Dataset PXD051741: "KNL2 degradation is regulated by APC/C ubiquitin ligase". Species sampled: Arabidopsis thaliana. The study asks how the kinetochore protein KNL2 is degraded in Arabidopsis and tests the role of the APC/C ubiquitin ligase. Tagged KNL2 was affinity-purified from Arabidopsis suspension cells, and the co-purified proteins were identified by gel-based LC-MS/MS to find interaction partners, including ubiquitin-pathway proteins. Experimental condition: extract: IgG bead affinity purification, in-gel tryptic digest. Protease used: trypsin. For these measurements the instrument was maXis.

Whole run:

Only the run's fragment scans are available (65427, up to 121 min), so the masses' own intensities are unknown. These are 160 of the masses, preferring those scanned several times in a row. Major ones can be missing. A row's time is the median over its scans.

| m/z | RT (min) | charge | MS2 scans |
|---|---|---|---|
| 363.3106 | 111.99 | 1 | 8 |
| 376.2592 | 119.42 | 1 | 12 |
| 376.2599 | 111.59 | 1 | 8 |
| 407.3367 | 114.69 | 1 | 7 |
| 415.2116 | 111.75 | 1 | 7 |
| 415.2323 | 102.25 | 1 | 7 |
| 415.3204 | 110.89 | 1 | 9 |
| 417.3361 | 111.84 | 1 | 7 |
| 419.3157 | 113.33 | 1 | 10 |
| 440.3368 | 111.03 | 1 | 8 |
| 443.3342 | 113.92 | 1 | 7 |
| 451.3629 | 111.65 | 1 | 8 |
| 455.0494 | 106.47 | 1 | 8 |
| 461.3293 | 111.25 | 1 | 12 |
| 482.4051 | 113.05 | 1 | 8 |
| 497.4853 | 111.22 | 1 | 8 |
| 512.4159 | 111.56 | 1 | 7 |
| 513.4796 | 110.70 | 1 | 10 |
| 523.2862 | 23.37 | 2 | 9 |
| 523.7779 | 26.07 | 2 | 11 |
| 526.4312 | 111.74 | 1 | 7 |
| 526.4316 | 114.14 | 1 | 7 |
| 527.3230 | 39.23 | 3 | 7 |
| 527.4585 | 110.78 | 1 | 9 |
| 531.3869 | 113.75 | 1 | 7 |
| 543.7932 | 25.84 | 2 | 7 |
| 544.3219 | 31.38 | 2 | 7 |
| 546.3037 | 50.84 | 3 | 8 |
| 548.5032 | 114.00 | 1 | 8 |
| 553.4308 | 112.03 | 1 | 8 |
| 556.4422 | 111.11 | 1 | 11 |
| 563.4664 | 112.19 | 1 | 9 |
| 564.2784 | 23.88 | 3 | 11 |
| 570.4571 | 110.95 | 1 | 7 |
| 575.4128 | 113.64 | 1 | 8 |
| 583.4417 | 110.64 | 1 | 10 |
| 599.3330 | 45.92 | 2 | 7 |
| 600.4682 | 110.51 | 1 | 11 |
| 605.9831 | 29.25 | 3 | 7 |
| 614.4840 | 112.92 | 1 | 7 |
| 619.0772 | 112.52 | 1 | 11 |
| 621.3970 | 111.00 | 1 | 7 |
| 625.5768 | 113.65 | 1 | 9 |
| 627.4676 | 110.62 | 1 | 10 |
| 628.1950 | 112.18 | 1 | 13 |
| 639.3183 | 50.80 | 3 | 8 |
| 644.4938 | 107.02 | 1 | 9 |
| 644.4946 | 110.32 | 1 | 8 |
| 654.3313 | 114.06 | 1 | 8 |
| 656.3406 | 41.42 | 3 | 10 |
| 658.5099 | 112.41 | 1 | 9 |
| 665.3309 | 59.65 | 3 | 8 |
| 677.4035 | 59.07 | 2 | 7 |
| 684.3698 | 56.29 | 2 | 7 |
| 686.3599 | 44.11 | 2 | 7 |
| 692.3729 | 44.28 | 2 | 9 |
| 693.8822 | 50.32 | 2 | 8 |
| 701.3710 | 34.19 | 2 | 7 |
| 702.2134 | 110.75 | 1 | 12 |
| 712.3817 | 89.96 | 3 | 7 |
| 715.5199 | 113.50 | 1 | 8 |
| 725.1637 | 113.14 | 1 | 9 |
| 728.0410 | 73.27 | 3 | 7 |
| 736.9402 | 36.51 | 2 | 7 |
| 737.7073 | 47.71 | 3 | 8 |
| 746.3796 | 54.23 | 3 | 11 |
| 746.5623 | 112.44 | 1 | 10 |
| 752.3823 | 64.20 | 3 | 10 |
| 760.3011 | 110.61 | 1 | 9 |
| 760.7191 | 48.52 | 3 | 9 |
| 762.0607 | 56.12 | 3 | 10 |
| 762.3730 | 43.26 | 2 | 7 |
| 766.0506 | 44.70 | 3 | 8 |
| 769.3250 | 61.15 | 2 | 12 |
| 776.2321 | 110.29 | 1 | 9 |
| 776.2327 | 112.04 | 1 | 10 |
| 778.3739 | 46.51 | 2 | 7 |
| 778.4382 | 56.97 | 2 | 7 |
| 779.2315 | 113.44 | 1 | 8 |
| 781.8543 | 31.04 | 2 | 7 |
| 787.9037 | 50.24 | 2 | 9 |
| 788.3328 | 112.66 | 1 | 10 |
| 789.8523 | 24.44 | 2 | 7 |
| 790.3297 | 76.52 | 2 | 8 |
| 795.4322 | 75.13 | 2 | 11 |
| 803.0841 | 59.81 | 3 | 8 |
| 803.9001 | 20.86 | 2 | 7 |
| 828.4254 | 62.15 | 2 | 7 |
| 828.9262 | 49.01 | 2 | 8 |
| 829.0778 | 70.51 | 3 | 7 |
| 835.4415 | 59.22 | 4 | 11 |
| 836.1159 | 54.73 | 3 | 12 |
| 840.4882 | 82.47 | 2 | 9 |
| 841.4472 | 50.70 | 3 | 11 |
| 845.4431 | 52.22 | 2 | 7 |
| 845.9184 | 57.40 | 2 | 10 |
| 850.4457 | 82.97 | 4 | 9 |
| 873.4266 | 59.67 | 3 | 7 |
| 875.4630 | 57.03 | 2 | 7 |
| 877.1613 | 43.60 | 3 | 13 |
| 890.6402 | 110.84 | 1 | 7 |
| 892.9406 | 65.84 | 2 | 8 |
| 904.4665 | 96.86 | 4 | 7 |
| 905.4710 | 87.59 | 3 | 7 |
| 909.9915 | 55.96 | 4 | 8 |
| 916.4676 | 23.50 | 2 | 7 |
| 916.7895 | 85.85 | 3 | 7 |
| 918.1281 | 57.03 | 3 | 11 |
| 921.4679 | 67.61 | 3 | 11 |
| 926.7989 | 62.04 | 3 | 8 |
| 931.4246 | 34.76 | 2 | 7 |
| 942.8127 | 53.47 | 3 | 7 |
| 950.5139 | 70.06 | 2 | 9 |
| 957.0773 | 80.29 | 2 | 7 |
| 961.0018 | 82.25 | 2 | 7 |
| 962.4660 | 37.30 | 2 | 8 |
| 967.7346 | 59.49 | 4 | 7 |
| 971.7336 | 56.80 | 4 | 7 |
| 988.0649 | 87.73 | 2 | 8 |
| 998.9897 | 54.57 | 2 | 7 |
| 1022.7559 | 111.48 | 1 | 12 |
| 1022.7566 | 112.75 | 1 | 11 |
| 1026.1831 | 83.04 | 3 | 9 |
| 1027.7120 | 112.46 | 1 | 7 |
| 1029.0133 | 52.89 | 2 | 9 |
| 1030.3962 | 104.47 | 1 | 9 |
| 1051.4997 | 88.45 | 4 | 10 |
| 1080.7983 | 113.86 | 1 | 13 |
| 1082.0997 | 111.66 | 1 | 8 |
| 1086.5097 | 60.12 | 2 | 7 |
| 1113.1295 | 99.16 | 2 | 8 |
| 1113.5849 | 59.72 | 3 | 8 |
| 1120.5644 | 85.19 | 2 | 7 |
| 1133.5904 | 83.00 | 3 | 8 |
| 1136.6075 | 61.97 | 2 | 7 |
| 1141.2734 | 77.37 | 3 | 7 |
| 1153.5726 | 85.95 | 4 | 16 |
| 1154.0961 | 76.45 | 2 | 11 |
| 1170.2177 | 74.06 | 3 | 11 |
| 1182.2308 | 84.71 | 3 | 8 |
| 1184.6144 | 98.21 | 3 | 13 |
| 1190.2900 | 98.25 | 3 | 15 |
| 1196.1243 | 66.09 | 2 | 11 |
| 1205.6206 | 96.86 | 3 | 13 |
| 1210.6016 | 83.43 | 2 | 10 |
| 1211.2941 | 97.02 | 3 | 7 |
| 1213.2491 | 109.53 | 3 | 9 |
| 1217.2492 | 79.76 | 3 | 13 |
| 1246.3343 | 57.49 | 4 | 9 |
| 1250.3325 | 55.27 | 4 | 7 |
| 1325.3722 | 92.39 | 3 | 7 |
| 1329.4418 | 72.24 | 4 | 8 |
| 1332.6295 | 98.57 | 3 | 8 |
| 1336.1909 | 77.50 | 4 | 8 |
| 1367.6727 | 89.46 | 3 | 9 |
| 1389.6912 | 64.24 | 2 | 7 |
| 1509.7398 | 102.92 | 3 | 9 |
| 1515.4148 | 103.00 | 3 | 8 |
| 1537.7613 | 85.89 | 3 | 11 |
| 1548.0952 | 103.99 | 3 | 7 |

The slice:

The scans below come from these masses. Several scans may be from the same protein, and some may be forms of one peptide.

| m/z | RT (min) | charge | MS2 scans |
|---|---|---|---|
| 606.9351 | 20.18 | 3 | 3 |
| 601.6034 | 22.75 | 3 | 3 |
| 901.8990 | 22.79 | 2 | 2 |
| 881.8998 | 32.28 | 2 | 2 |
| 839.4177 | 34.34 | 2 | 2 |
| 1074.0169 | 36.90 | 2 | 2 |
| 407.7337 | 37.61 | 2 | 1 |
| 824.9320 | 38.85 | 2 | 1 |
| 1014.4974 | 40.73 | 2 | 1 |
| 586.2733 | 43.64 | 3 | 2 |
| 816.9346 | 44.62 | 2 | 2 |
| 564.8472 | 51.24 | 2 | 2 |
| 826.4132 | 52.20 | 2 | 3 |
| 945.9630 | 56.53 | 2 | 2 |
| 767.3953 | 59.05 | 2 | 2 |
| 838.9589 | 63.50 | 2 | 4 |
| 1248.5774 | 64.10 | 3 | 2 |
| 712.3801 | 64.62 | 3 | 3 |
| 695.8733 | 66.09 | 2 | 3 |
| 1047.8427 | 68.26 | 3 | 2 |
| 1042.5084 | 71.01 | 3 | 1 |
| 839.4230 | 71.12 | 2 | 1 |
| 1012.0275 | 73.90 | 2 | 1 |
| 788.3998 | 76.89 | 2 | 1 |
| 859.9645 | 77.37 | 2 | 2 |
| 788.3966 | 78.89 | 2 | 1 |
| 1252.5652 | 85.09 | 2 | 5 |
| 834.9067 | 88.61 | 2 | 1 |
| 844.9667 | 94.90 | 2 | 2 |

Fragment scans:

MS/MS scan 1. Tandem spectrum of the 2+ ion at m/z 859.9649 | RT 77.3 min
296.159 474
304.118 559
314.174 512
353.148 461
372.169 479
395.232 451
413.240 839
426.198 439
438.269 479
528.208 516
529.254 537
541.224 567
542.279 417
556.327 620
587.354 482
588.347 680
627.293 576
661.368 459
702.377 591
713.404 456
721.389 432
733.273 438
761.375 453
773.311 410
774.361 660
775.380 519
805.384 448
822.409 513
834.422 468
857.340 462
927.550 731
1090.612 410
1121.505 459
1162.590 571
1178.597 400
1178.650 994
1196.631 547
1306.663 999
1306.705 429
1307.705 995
What each peak is: 413.24 = b4, 927.55 = y8, 774.36 = b7-H2O, 314.17 = b3, 296.16 = b3-H2O, 395.23 = b4-H2O, 1306.71 = y11, 542.28 = b5, 1090.61 = y9
Possible peptides:
* [Acetyl]-LSAVESYLQLISEPK - 40%
Source protein: AP-4 complex subunit epsilon (At1g31730, Q8L7A9), if the peptide is right

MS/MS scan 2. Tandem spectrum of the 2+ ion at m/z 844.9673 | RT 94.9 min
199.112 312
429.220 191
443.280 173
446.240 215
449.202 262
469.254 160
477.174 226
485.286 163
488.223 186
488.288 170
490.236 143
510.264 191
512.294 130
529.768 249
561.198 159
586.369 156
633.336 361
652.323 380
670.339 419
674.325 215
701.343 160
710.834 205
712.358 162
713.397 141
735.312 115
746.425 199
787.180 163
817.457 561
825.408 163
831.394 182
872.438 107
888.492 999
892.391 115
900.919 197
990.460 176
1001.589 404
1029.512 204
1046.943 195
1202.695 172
What each peak is: 888.49 = y8, 817.46 = y7, 670.34 = b7-H2O, 1001.59 = y9, 633.34 = y5, 746.43 = y6
Possible peptides:
* SDTIASLLAALMEVVR - 90%
Source protein: SH3 domain-containing protein (TASH3, F4IL68)

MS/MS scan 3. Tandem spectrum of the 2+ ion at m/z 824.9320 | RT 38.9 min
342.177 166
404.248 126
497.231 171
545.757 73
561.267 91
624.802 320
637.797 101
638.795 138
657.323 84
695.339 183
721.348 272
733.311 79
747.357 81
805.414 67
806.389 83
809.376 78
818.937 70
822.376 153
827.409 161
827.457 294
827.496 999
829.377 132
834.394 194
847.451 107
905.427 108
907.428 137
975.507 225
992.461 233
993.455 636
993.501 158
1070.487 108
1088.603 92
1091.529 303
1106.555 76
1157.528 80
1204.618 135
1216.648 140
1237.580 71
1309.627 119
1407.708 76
What each peak is: 975.51 = y9, 1216.65 = y11, 404.25 = y4, 847.45 = y8, 561.27 = b5, 657.32 = b6-NH3
Possible peptides:
* ATLM[Oxidation]QIQNDTISVAK - 90%
Source protein: SH3 domain-containing protein (TASH3, F4IL68)

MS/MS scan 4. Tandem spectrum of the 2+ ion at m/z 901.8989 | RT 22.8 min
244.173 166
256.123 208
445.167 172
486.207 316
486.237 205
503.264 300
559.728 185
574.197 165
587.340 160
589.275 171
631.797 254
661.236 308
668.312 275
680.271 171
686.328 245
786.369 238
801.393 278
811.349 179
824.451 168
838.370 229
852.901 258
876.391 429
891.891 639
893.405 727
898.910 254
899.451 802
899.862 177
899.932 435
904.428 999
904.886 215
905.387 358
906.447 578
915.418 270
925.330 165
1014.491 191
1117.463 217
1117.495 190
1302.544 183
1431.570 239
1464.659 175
What each peak is: 486.21 = b4, 503.26 = y4, 668.31 = b6-H2O, 686.33 = b6, 1431.57 = b13, 1117.46 = y10, 486.24 = y4-NH3, 1464.66 = y13
Possible peptides:
* SHNFTVSSMHGDMPQK - 90%
Source protein: Eukaryotic initiation factor 4A-III homolog (EIF4A3, Q94A52)

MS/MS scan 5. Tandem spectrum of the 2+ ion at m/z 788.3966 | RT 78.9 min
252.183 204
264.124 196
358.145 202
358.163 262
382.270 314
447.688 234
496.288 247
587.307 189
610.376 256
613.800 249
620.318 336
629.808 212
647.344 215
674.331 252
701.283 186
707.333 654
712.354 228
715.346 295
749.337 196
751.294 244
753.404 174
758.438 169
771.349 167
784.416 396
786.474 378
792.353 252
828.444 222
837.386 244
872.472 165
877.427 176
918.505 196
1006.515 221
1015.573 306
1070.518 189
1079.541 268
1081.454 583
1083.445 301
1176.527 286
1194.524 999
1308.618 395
What each peak is: 1194.52 = y10, 1081.45 = y9, 382.27 = b3, 1176.53 = y10-H2O, 610.38 = b5, 837.39 = y7, 1070.52 = b9
Possible peptides:
* [Acetyl]-LLILDESDEMLSR - 35%
Source protein: Eukaryotic initiation factor 4A-III homolog (EIF4A3, Q94A52), if the peptide is right

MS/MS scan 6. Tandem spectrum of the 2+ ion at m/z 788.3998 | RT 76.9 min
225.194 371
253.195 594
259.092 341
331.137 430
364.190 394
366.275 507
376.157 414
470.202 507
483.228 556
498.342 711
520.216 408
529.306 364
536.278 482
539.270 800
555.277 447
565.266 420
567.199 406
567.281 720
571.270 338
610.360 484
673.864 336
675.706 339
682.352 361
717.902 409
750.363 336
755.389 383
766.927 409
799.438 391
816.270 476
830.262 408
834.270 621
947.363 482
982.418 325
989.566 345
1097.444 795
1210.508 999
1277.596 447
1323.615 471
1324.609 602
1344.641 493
What each peak is: 1097.44 = y9, 1324.61 = y11 M+1, 253.20 = b2, 366.28 = b3, 1323.62 = y11, 225.19 = a2, 982.42 = y8
Possible peptides:
* [Delta:H(2)C(2)]-LLILDESDEM[Oxidation]LSR - 40%
Source protein: Eukaryotic initiation factor 4A-III homolog (EIF4A3, Q94A52), if the peptide is right

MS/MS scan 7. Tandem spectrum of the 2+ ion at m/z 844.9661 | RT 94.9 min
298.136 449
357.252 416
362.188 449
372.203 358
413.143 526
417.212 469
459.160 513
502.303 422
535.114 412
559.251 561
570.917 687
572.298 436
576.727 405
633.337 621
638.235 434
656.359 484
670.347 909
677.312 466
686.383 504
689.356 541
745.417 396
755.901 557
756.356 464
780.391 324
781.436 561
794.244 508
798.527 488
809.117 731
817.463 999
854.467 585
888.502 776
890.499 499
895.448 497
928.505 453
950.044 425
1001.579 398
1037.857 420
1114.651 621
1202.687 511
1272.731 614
The same precursor as scan 2 and at about the same time. The peaks in common include that scan's y5, y7, y8 and y9.
What each peak is: 817.46 = y7, 670.35 = b7-H2O, 888.50 = y8, 633.34 = y5, 1114.65 = y10, 1272.73 = y12, 854.47 = b9-H2O, 502.30 = y4, 1001.58 = y9
Possible peptides:
* SDTIASLLAALMEVVR - 90%
Source protein: SH3 domain-containing protein (TASH3, F4IL68)

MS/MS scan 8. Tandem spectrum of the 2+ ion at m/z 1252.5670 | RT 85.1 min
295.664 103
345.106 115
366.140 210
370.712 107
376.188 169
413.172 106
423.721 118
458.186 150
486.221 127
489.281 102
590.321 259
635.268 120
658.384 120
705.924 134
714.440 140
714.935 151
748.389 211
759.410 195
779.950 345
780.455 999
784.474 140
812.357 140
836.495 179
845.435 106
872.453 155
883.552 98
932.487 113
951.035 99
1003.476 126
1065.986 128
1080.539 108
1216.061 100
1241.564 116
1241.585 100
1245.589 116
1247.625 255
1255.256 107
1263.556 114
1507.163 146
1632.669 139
What each peak is: 872.45 = y8, 1632.67 = b13, 486.22 = b4, 1241.56 = b10, 1263.56 = y11
Possible peptides:
* DIEQYYSTQIDEM[Oxidation]PMNVADLI - 60%
Source protein: Eukaryotic initiation factor 4A-III homolog (EIF4A3, Q94A52), if the peptide is right

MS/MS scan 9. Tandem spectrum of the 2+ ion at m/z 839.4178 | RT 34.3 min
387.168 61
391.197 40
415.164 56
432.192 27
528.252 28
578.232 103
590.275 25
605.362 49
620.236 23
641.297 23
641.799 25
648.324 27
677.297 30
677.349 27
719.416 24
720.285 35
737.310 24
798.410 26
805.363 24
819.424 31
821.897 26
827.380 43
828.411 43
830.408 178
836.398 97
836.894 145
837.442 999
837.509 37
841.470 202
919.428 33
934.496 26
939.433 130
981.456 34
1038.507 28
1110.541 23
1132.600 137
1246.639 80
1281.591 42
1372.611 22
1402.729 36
What each peak is: 830.41 = precursor-H2O 2+, 1132.60 = y10, 1246.64 = y11, 415.16 = b4-NH3, 605.36 = y5, 1402.73 = y13, 432.19 = b4, 934.50 = y8, 719.42 = y6
Possible peptides:
* QM[Oxidation]GVNPTSQNPTLFK - 90%
Source protein: AP-4 complex subunit epsilon (At1g31730, Q8L7A9)

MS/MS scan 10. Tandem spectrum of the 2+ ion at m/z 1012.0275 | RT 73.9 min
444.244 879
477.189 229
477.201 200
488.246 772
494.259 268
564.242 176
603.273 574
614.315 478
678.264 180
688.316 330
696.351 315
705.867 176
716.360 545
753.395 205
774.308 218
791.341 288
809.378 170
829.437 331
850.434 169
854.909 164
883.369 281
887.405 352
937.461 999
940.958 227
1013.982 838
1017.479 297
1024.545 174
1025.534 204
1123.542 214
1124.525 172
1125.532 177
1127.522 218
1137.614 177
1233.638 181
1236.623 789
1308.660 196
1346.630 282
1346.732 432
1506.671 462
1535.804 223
What each peak is: 488.25 = y4, 603.27 = y5, 716.36 = y6, 1346.73 = y11, 829.44 = y7, 1535.80 = b13, 477.20 = b4, 1233.64 = y10, 564.24 = b5
Possible peptides:
* SQFNSILYQLLLDPSER - 99%
Source protein: SH3 domain-containing protein (TASH3, F4IL68)

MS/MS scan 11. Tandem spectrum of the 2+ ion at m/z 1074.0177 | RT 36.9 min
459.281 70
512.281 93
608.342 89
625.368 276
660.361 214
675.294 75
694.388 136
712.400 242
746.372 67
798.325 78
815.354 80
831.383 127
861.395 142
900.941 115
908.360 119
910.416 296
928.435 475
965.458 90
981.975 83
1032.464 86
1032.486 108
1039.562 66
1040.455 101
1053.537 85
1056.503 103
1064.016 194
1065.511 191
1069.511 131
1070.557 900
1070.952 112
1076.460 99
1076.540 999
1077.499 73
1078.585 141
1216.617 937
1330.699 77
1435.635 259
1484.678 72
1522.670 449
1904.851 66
What each peak is: 1522.67 = y15, 625.37 = b6, 1435.64 = y14, 712.40 = b7, 1065.51 = precursor-NH3 2+, 694.39 = b7-H2O, 831.38 = y9, 512.28 = b5, 608.34 = b6-NH3, 675.29 = y7
Possible peptides:
* IAQQALSPENTYGVDSGGDPK - 90%
Source protein: Presequence protease 1, chloroplastic/mitochondrial (PREP1, Q9LJL3)

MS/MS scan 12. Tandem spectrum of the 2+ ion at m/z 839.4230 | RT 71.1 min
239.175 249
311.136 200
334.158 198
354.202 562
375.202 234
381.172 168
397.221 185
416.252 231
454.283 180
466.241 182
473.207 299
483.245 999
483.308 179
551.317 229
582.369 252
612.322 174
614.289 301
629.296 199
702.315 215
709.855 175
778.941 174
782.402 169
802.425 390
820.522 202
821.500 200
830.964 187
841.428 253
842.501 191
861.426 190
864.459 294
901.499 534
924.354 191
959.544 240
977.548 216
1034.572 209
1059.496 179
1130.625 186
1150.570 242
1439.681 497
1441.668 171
What each peak is: 483.25 = b4, 354.20 = b3, 901.50 = y8, 1439.68 = y12, 802.43 = y7, 614.29 = b5, 239.18 = b2
Possible peptides:
* [Delta:H(2)C(2)]-VLDEMYVGQDELIK - 40%
Source protein: SH3 domain-containing protein (TASH3, F4IL68), if the peptide is right

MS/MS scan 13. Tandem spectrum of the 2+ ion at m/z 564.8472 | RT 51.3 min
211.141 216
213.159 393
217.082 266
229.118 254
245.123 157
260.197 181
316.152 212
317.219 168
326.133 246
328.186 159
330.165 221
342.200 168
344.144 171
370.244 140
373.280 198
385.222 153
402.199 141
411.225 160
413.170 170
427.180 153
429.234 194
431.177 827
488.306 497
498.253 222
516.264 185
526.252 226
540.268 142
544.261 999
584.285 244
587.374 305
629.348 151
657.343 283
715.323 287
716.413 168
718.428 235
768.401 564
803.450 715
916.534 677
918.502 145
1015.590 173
What each peak is: 431.18 = internal SEVD, 803.45 = y7, 916.53 = y8, 488.31 = y4, 213.16 = b2, 587.37 = y5, 326.13 = internal EVD-H2O, 330.17 = internal LSE, 316.15 = internal SEV, 373.28 = y3, 429.23 = internal VLSE, 260.20 = y2, 344.14 = internal EVD, 716.41 = y6, 342.20 = internal DIL, 328.19 = internal VDI
Possible peptides:
* IVLSEVDILK - 99%
Source protein: AP-4 complex subunit epsilon (At1g31730, Q8L7A9)

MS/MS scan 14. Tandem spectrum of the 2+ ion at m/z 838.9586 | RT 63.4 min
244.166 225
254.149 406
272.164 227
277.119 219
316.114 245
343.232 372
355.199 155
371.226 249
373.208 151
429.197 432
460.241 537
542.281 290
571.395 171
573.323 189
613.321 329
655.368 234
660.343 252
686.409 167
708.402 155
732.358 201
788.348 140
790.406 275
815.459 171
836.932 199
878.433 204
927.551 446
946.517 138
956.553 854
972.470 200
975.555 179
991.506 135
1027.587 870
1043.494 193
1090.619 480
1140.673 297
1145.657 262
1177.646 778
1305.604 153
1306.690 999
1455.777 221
What each peak is: 1306.69 = y11, 1177.65 = y10, 460.24 = y4, 1090.62 = y9, 927.55 = y8, 254.15 = b3-H2O, 343.23 = a4, 371.23 = b4, 272.16 = b3, 244.17 = y2, 732.36 = b7-H2O, 573.32 = y5, 686.41 = y6, 355.20 = y3-H2O, 373.21 = y3, 991.51 = b9
Possible peptides:
* LSAVESYLQLISEPK - 99%
Source protein: AP-4 complex subunit epsilon (At1g31730, Q8L7A9)

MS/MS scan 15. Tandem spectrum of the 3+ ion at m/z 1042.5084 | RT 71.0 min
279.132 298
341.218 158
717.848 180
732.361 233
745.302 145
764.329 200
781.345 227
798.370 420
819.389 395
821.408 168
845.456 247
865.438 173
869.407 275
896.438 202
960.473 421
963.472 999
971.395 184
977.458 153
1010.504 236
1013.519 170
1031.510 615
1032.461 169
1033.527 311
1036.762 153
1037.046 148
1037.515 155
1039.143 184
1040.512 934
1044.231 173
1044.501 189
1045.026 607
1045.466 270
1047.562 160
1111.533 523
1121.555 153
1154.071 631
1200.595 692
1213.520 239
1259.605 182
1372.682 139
What each peak is: 963.47 = y19 2+, 1200.60 = b13, 1154.07 = y24 2+, 1031.51 = y11, 960.47 = y10, 819.39 = b8, 845.46 = y9, 732.36 = y8
Possible peptides:
* ILSDTGMTPGGGIPTPNWDALADIDAGGGVTR - 60%
Source protein: SH3 domain-containing protein (TASH3, F4IL68), if the peptide is right

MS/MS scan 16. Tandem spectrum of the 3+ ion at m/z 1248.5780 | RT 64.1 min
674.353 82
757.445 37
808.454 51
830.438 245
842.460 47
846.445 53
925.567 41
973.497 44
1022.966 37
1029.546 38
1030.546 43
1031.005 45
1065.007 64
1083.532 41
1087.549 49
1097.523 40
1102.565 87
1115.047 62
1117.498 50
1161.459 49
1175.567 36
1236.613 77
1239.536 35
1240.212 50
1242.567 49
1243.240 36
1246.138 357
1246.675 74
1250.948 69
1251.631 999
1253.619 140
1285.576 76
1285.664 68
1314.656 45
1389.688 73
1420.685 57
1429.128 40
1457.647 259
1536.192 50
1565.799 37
What each peak is: 1457.65 = y26 2+, 830.44 = b8, 1253.62 = b13-H2O, 674.35 = b6, 1285.58 = y22 2+, 1242.57 = precursor-H2O 3+, 1429.13 = y25 2+
Possible peptides:
* VNEFIAGVGTDAPDVEEENVFSRPSVGYDDMWAK - 60%
Source protein: SH3 domain-containing protein (TASH3, F4IL68), if the peptide is right

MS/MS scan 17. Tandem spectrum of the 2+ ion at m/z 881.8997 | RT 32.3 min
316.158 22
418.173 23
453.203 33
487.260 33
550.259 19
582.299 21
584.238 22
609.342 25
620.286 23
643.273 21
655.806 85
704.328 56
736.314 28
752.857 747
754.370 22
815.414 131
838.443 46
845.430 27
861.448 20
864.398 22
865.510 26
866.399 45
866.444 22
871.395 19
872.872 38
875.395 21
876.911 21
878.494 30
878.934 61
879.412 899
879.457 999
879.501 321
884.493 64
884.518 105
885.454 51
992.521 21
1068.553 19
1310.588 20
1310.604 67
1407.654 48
What each peak is: 752.86 = y13 2+, 655.81 = y11 2+, 1310.60 = y11, 704.33 = y12 2+, 1407.65 = y12, 866.40 = y7, 453.20 = b4, 487.26 = y4
Possible peptides:
* EEPPPPYSYSEPQSR - 90%
Source protein: SH3 domain-containing protein (TASH3, F4IL68)

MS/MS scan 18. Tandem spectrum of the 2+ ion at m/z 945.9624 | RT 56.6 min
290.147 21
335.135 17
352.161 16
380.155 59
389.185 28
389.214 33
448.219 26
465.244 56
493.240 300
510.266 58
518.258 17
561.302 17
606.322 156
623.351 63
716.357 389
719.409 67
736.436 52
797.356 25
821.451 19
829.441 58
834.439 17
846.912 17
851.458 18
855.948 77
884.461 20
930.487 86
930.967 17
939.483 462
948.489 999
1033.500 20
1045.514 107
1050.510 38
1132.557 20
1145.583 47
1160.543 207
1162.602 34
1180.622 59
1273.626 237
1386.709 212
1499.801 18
What each peak is: 1045.51 = y9, 797.36 = y13 2+, 1132.56 = y10
Possible peptides:
* ALIWM[Oxidation]QSPDESLDELK - 60%
Source protein: SH3 domain-containing protein (TASH3, F4IL68), if the peptide is right

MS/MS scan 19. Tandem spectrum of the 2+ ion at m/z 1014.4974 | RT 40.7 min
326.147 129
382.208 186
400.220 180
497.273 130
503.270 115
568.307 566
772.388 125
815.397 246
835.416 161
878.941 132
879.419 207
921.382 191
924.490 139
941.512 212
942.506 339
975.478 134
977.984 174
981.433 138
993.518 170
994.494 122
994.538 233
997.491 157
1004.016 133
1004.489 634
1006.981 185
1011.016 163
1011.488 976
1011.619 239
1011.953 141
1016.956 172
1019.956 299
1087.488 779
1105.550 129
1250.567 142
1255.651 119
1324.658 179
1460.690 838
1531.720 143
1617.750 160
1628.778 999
What each peak is: 1628.78 = y15, 1460.69 = y13, 1087.49 = y10, 568.31 = b6, 941.51 = b9, 382.21 = b4-H2O, 400.22 = b4, 1531.72 = y14, 1250.57 = y11, 924.49 = b9-NH3, 497.27 = b5
Possible peptides:
* VATQPAPLYPDVGQDEAEK - 90%
Source protein: Presequence protease 1, chloroplastic/mitochondrial (PREP1, Q9LJL3)

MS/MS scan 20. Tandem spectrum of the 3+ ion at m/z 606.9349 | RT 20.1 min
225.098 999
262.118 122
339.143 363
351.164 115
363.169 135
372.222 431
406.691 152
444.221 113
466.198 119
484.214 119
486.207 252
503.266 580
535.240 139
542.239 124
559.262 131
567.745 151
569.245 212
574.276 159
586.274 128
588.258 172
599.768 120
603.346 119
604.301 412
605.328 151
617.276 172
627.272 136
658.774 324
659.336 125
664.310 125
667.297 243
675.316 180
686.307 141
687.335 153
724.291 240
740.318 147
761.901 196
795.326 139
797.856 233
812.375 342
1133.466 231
Compared with scan 4, the neutral mass is about 16.00 Da heavier. The peaks in common include scan 4's b4 and y4. Moved by the same mass: scan 4's y10 to 1133.47.
What each peak is: 225.10 = b2, 503.27 = y4, 372.22 = y3, 339.14 = b3, 812.38 = y7, 658.77 = b12 2+, 486.21 = b4, 667.30 = y12 2+, 724.29 = b13 2+, 797.86 = y14 2+, 1133.47 = y10, 569.25 = b5-H2O, 675.32 = y6, 406.69 = y7 2+, 363.17 = internal NFT, 262.12 = internal NF
Possible peptides:
* SHNFTVSSM[Oxidation]HGDMPQK - 99%
Source protein: Eukaryotic initiation factor 4A-III homolog (EIF4A3, Q94A52)

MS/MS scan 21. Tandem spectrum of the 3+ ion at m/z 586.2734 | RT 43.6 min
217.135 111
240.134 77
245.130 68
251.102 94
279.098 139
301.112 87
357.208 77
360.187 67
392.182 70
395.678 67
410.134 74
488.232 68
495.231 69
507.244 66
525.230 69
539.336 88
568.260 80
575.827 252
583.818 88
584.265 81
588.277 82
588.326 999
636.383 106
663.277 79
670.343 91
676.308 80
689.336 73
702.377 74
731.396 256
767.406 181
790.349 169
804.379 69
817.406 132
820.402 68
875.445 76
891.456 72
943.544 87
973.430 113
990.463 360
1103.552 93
What each peak is: 990.46 = y8, 790.35 = y6, 973.43 = y8-NH3, 217.14 = a2, 1103.55 = y9, 676.31 = y5, 392.18 = internal IDY, 495.23 = internal YMIS, 804.38 = y13-H2O 2+, 245.13 = b2, 395.68 = y6 2+
Possible peptides:
* MIDYMISINDNHYK - 90%
Source protein: AP-4 complex subunit epsilon (At1g31730, Q8L7A9)

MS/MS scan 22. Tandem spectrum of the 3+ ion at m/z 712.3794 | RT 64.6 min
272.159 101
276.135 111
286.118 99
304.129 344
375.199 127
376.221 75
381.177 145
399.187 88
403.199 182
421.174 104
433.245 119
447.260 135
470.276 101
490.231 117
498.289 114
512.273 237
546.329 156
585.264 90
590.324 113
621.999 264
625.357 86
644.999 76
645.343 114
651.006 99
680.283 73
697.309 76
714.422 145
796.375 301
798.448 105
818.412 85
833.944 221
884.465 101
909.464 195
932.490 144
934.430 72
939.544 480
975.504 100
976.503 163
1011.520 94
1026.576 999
What each peak is: 622.00 = y17 3+, 932.49 = y17 2+, 272.16 = b3, 651.01 = y18 3+, 1011.52 = y19 2+, 818.41 = y7
Possible peptides:
* LASPTGALQDILHMNDVLAR - 60%
Source protein: SH3 domain-containing protein (TASH3, F4IL68), if the peptide is right

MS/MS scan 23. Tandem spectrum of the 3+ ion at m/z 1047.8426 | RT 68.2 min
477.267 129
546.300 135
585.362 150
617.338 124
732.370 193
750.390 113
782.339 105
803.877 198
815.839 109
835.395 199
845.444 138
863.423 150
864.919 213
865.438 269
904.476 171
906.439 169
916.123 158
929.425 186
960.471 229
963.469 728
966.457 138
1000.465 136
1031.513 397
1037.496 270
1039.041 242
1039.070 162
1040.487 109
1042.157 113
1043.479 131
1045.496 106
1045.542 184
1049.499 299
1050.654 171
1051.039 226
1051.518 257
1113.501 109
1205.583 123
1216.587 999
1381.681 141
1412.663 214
What each peak is: 1216.59 = b13, 963.47 = y19 2+, 1031.51 = y11, 960.47 = y10, 835.40 = b8, 732.37 = y8, 906.44 = y18-NH3 2+, 845.44 = y9, 546.30 = y6, 617.34 = y7, 1042.16 = precursor-NH3 3+
Possible peptides:
* ILSDTGM[Oxidation]TPGGGIPTPNWDALADIDAGGGVTR - 90%
Source protein: SH3 domain-containing protein (TASH3, F4IL68)

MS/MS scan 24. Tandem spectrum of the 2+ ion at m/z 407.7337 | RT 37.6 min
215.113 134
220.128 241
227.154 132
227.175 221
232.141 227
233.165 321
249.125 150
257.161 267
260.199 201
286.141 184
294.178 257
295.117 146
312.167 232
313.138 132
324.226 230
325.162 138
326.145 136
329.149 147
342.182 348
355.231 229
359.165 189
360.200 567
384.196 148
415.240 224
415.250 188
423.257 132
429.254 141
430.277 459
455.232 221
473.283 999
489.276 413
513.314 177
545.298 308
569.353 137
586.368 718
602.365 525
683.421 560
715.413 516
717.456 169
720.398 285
What each peak is: 473.28 = y4, 586.37 = y5, 360.20 = y3, 683.42 = y6, 342.18 = b3, 324.23 = internal PIL, 232.14 = y2, 215.11 = y2-NH3
Possible peptides:
* MPILQGR - 98%
Source protein: Eukaryotic initiation factor 4A-III homolog (EIF4A3, Q94A52)

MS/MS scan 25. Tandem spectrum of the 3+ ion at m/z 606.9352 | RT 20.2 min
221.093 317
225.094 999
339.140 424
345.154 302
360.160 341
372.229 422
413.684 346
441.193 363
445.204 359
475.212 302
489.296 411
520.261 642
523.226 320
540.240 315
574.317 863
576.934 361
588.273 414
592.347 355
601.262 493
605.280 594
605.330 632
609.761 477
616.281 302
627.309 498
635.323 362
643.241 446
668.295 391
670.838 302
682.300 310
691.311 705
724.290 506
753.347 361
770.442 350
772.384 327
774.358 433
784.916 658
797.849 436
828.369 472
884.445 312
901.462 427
The same precursor as scan 20 and at about the same time. A modification may sit on another residue here, which would move the fragments between the two sites. The peaks in common include that scan's b2, b3, b13 2+, y3 and y14 2+.
What each peak is: 225.09 = b2, 691.31 = y6, 724.29 = b13 2+, 627.31 = y6-CH4SO, 601.26 = precursor-NH3 3+, 828.37 = y7, 797.85 = y14 2+, 339.14 = b3, 372.23 = y3, 616.28 = y5-H2O
Possible peptides:
* SHNFTVSSMHGDM[Oxidation]PQK - 90%
Source protein: Eukaryotic initiation factor 4A-III homolog (EIF4A3, Q94A52)

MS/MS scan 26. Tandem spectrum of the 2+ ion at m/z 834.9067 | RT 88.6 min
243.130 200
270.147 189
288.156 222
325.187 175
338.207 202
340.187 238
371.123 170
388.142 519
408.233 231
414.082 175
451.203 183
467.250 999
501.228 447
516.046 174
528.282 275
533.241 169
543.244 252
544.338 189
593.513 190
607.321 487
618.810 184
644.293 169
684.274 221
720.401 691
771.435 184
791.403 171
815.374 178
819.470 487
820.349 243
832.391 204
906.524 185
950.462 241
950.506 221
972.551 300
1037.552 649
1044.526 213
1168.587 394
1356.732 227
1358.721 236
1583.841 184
What each peak is: 467.25 = y8-NH3 2+, 720.40 = y6, 1037.55 = y9, 388.14 = b4, 607.32 = y5, 819.47 = y7, 501.23 = b5, 1168.59 = y10, 950.51 = y8, 371.12 = b4-NH3
Possible peptides:
* NASDIMSMVLGDLFR - 99%
Source protein: AP-4 complex subunit epsilon (At1g31730, Q8L7A9)

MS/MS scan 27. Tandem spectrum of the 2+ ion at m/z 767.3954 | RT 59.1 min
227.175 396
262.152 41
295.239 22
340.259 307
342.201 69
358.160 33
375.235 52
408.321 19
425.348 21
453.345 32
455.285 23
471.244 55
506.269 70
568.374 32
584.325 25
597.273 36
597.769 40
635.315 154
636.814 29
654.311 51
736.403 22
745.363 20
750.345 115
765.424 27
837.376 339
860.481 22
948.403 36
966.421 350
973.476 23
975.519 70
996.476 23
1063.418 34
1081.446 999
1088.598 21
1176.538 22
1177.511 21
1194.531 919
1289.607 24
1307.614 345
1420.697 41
What each peak is: 1081.45 = y9, 1194.53 = y10, 227.18 = b2, 966.42 = y8, 1307.61 = y11, 837.38 = y7, 340.26 = b3, 635.32 = y5, 750.35 = y6, 342.20 = internal ILD, 471.24 = internal ILDE, 375.24 = y3, 654.31 = y11 2+, 262.15 = y2, 1420.70 = y12, 597.77 = y10 2+, 948.40 = y8-H2O, 358.16 = internal LDE, 568.37 = b5, 453.35 = b4, 1289.61 = y11-H2O, 455.29 = internal LILD, 1177.51 = y10-NH3, 425.35 = a4
Possible peptides:
* LLILDESDEMLSR - 99%
Source protein: Eukaryotic initiation factor 4A-III homolog (EIF4A3, Q94A52)

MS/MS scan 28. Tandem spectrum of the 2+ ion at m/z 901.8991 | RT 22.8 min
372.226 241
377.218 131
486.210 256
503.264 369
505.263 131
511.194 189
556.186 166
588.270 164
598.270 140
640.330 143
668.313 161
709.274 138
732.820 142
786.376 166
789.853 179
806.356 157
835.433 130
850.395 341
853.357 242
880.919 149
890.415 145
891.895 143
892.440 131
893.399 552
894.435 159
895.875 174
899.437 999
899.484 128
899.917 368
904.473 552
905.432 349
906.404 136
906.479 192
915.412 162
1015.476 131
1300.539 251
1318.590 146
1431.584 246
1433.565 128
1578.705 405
The same precursor as scan 4 and at about the same time. Recurring here: that scan's b4, b13 and y4.
What each peak is: 893.40 = precursor-NH3 2+, 1578.71 = y14, 503.26 = y4, 486.21 = b4, 1300.54 = b12, 1431.58 = b13, 372.23 = y3, 789.85 = y14 2+, 668.31 = b6-H2O
Possible peptides:
* SHNFTVSSMHGDMPQK - 90%
Source protein: Eukaryotic initiation factor 4A-III homolog (EIF4A3, Q94A52)

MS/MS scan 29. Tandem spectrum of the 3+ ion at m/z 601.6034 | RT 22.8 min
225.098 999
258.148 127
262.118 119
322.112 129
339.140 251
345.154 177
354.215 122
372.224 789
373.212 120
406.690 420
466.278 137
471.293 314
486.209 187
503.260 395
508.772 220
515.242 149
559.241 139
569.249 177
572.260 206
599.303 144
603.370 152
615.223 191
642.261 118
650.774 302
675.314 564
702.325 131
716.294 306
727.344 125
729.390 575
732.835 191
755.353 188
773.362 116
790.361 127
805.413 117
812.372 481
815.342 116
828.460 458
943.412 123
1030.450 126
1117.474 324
The same neutral mass as scan 28, in a different charge state and at about the same time. The peaks in common include scan 28's b4, y3 and y4.
What each peak is: 225.10 = b2, 372.22 = y3, 675.31 = y6, 812.37 = y7, 406.69 = y7 2+, 503.26 = y4, 1117.47 = y10, 716.29 = b13 2+, 650.77 = b12 2+, 339.14 = b3, 732.84 = y13 2+, 755.35 = b7-H2O, 486.21 = b4, 569.25 = b5-H2O, 559.24 = y10 2+, 322.11 = b3-NH3, 258.15 = y2-NH3, 1030.45 = y9, 943.41 = y8, 354.22 = y3-H2O, 262.12 = internal NF, 642.26 = b12-NH3 2+, 773.36 = b7
Possible peptides:
* SHNFTVSSMHGDMPQK - 99%
Source protein: Eukaryotic initiation factor 4A-III homolog (EIF4A3, Q94A52)

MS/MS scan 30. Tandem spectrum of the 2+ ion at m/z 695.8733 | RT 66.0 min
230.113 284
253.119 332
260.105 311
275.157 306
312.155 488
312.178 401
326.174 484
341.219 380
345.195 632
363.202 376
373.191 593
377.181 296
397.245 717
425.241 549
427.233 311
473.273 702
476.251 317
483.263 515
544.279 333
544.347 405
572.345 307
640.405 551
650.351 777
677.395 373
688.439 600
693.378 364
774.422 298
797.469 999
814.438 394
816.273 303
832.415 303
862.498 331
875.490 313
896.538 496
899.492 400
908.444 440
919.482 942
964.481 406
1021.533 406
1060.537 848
What each peak is: 919.48 = y8, 345.20 = a4, 373.19 = b4, 260.11 = b3
Possible peptides:
* MAGLVPVLYVNQS - 90%
Source protein: SH3 domain-containing protein (TASH3, F4IL68)

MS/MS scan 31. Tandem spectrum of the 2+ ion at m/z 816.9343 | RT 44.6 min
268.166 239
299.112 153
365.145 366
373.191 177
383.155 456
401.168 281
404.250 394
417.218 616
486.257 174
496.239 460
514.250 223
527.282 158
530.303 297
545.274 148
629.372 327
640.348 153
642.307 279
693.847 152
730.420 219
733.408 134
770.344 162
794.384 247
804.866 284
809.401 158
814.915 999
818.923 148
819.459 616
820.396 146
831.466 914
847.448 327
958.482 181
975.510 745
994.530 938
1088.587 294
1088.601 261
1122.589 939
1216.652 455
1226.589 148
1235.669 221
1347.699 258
Compared with scan 3, this peptide measures about 16.00 Da lighter. Shared peaks include that scan's y4, y8, y9 and y11. Shifted by that mass: scan 3's b5 to 545.27.
What each peak is: 975.51 = y9, 417.22 = b4, 1216.65 = y11, 404.25 = y4, 847.45 = y8, 1088.60 = y10, 1347.70 = y12, 268.17 = b3-H2O, 958.48 = y9-NH3, 373.19 = internal LMQ, 640.35 = b6-H2O, 545.27 = b5, 733.41 = y7
Possible peptides:
* ATLMQIQNDTISVAK - 99%
Source protein: SH3 domain-containing protein (TASH3, F4IL68)

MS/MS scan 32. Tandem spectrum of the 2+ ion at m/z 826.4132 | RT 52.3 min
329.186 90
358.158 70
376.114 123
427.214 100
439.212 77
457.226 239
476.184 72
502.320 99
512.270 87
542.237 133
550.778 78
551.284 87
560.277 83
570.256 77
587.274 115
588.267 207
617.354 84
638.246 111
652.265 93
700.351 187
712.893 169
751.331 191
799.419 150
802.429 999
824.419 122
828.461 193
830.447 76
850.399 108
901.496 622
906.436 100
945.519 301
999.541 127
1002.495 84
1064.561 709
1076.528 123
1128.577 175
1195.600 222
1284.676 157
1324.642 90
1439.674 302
What each peak is: 802.43 = y7, 1064.56 = y9, 901.50 = y8, 1439.67 = y12, 457.23 = b4, 1195.60 = y10, 588.27 = b5, 751.33 = b6, 376.11 = internal DEM, 850.40 = b7, 502.32 = y4, 1324.64 = y11, 617.35 = y5, 560.28 = a5, 570.26 = b5-H2O, 358.16 = internal LDE
Possible peptides:
* VLDEMYVGQDELIK - 99%
Source protein: SH3 domain-containing protein (TASH3, F4IL68)

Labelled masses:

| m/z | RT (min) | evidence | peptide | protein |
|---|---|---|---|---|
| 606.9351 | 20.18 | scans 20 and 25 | SHNFTVSSM[Oxidation]HGDMPQK | EIF4A3 |
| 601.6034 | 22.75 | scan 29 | SHNFTVSSMHGDMPQK | EIF4A3 |
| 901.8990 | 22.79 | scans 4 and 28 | SHNFTVSSMHGDMPQK | EIF4A3 |
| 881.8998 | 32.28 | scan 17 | EEPPPPYSYSEPQSR | TASH3 |
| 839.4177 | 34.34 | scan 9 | QM[Oxidation]GVNPTSQNPTLFK | At1g31730 |
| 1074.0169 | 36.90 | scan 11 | IAQQALSPENTYGVDSGGDPK | PREP1 |
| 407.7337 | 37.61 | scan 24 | MPILQGR | EIF4A3 |
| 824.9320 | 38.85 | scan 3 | ATLM[Oxidation]QIQNDTISVAK | TASH3 |
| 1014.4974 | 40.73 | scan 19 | VATQPAPLYPDVGQDEAEK | PREP1 |
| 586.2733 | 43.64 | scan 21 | MIDYMISINDNHYK | At1g31730 |
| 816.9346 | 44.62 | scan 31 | ATLMQIQNDTISVAK | TASH3 |
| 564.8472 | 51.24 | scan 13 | IVLSEVDILK | At1g31730 |
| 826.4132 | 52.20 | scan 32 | VLDEMYVGQDELIK | TASH3 |
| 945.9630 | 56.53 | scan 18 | ALIWM[Oxidation]QSPDESLDELK (uncertain) | TASH3, if the peptide is right |
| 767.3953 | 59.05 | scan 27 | LLILDESDEMLSR | EIF4A3 |
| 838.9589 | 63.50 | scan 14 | LSAVESYLQLISEPK | At1g31730 |
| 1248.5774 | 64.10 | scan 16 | VNEFIAGVGTDAPDVEEENVFSRPSVGYDDMWAK (uncertain) | TASH3, if the peptide is right |
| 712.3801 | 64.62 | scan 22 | LASPTGALQDILHMNDVLAR (uncertain) | TASH3, if the peptide is right |
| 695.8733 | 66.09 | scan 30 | MAGLVPVLYVNQS | TASH3 |
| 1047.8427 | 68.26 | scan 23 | ILSDTGM[Oxidation]TPGGGIPTPNWDALADIDAGGGVTR | TASH3 |
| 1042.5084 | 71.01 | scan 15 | ILSDTGMTPGGGIPTPNWDALADIDAGGGVTR (uncertain) | TASH3, if the peptide is right |
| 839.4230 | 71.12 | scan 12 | [Delta:H(2)C(2)]-VLDEMYVGQDELIK (only a guess) | TASH3, if the peptide is right |
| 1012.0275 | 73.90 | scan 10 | SQFNSILYQLLLDPSER | TASH3 |
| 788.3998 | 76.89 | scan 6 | [Delta:H(2)C(2)]-LLILDESDEM[Oxidation]LSR (only a guess) | EIF4A3, if the peptide is right |
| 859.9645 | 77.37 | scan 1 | [Acetyl]-LSAVESYLQLISEPK (only a guess) | At1g31730, if the peptide is right |
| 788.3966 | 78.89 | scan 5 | [Acetyl]-LLILDESDEMLSR (only a guess) | EIF4A3, if the peptide is right |
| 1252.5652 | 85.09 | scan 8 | DIEQYYSTQIDEM[Oxidation]PMNVADLI (uncertain) | EIF4A3, if the peptide is right |
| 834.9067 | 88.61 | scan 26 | NASDIMSMVLGDLFR | At1g31730 |
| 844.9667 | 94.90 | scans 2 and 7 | SDTIASLLAALMEVVR | TASH3 |

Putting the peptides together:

- Scans 2, 3, 7, 10, 17, 23, 30, 31 and 32: 7 peptides of SH3 domain-containing protein (TASH3, F4IL68). These scans cover residues 65-79, 171-202, 391-407, 551-566, 851-864, 1096-1110 and 1186-1198 of its 1198 residues. Scans 12, 15, 16, 18 and 22 may belong here too.
- Scans 4, 20, 24, 25, 27, 28 and 29: 3 peptides of Eukaryotic initiation factor 4A-III homolog (EIF4A3, Q94A52). These scans cover residues 67-73, 180-192 and 296-311 of its 408 residues. Scans 5, 6 and 8 may belong here too.
- Scans 9, 13, 14, 21 and 26: 5 peptides of AP-4 complex subunit epsilon (At1g31730, Q8L7A9). These scans cover residues 44-53, 279-293, 402-415, 480-494 and 920-934 of its 938 residues. Scan 1 may belong here too.
- Scans 11 and 19: 2 peptides of Presequence protease 1, chloroplastic/mitochondrial (PREP1, Q9LJL3). These scans cover residues 86-104 and 277-297 of its 1080 residues.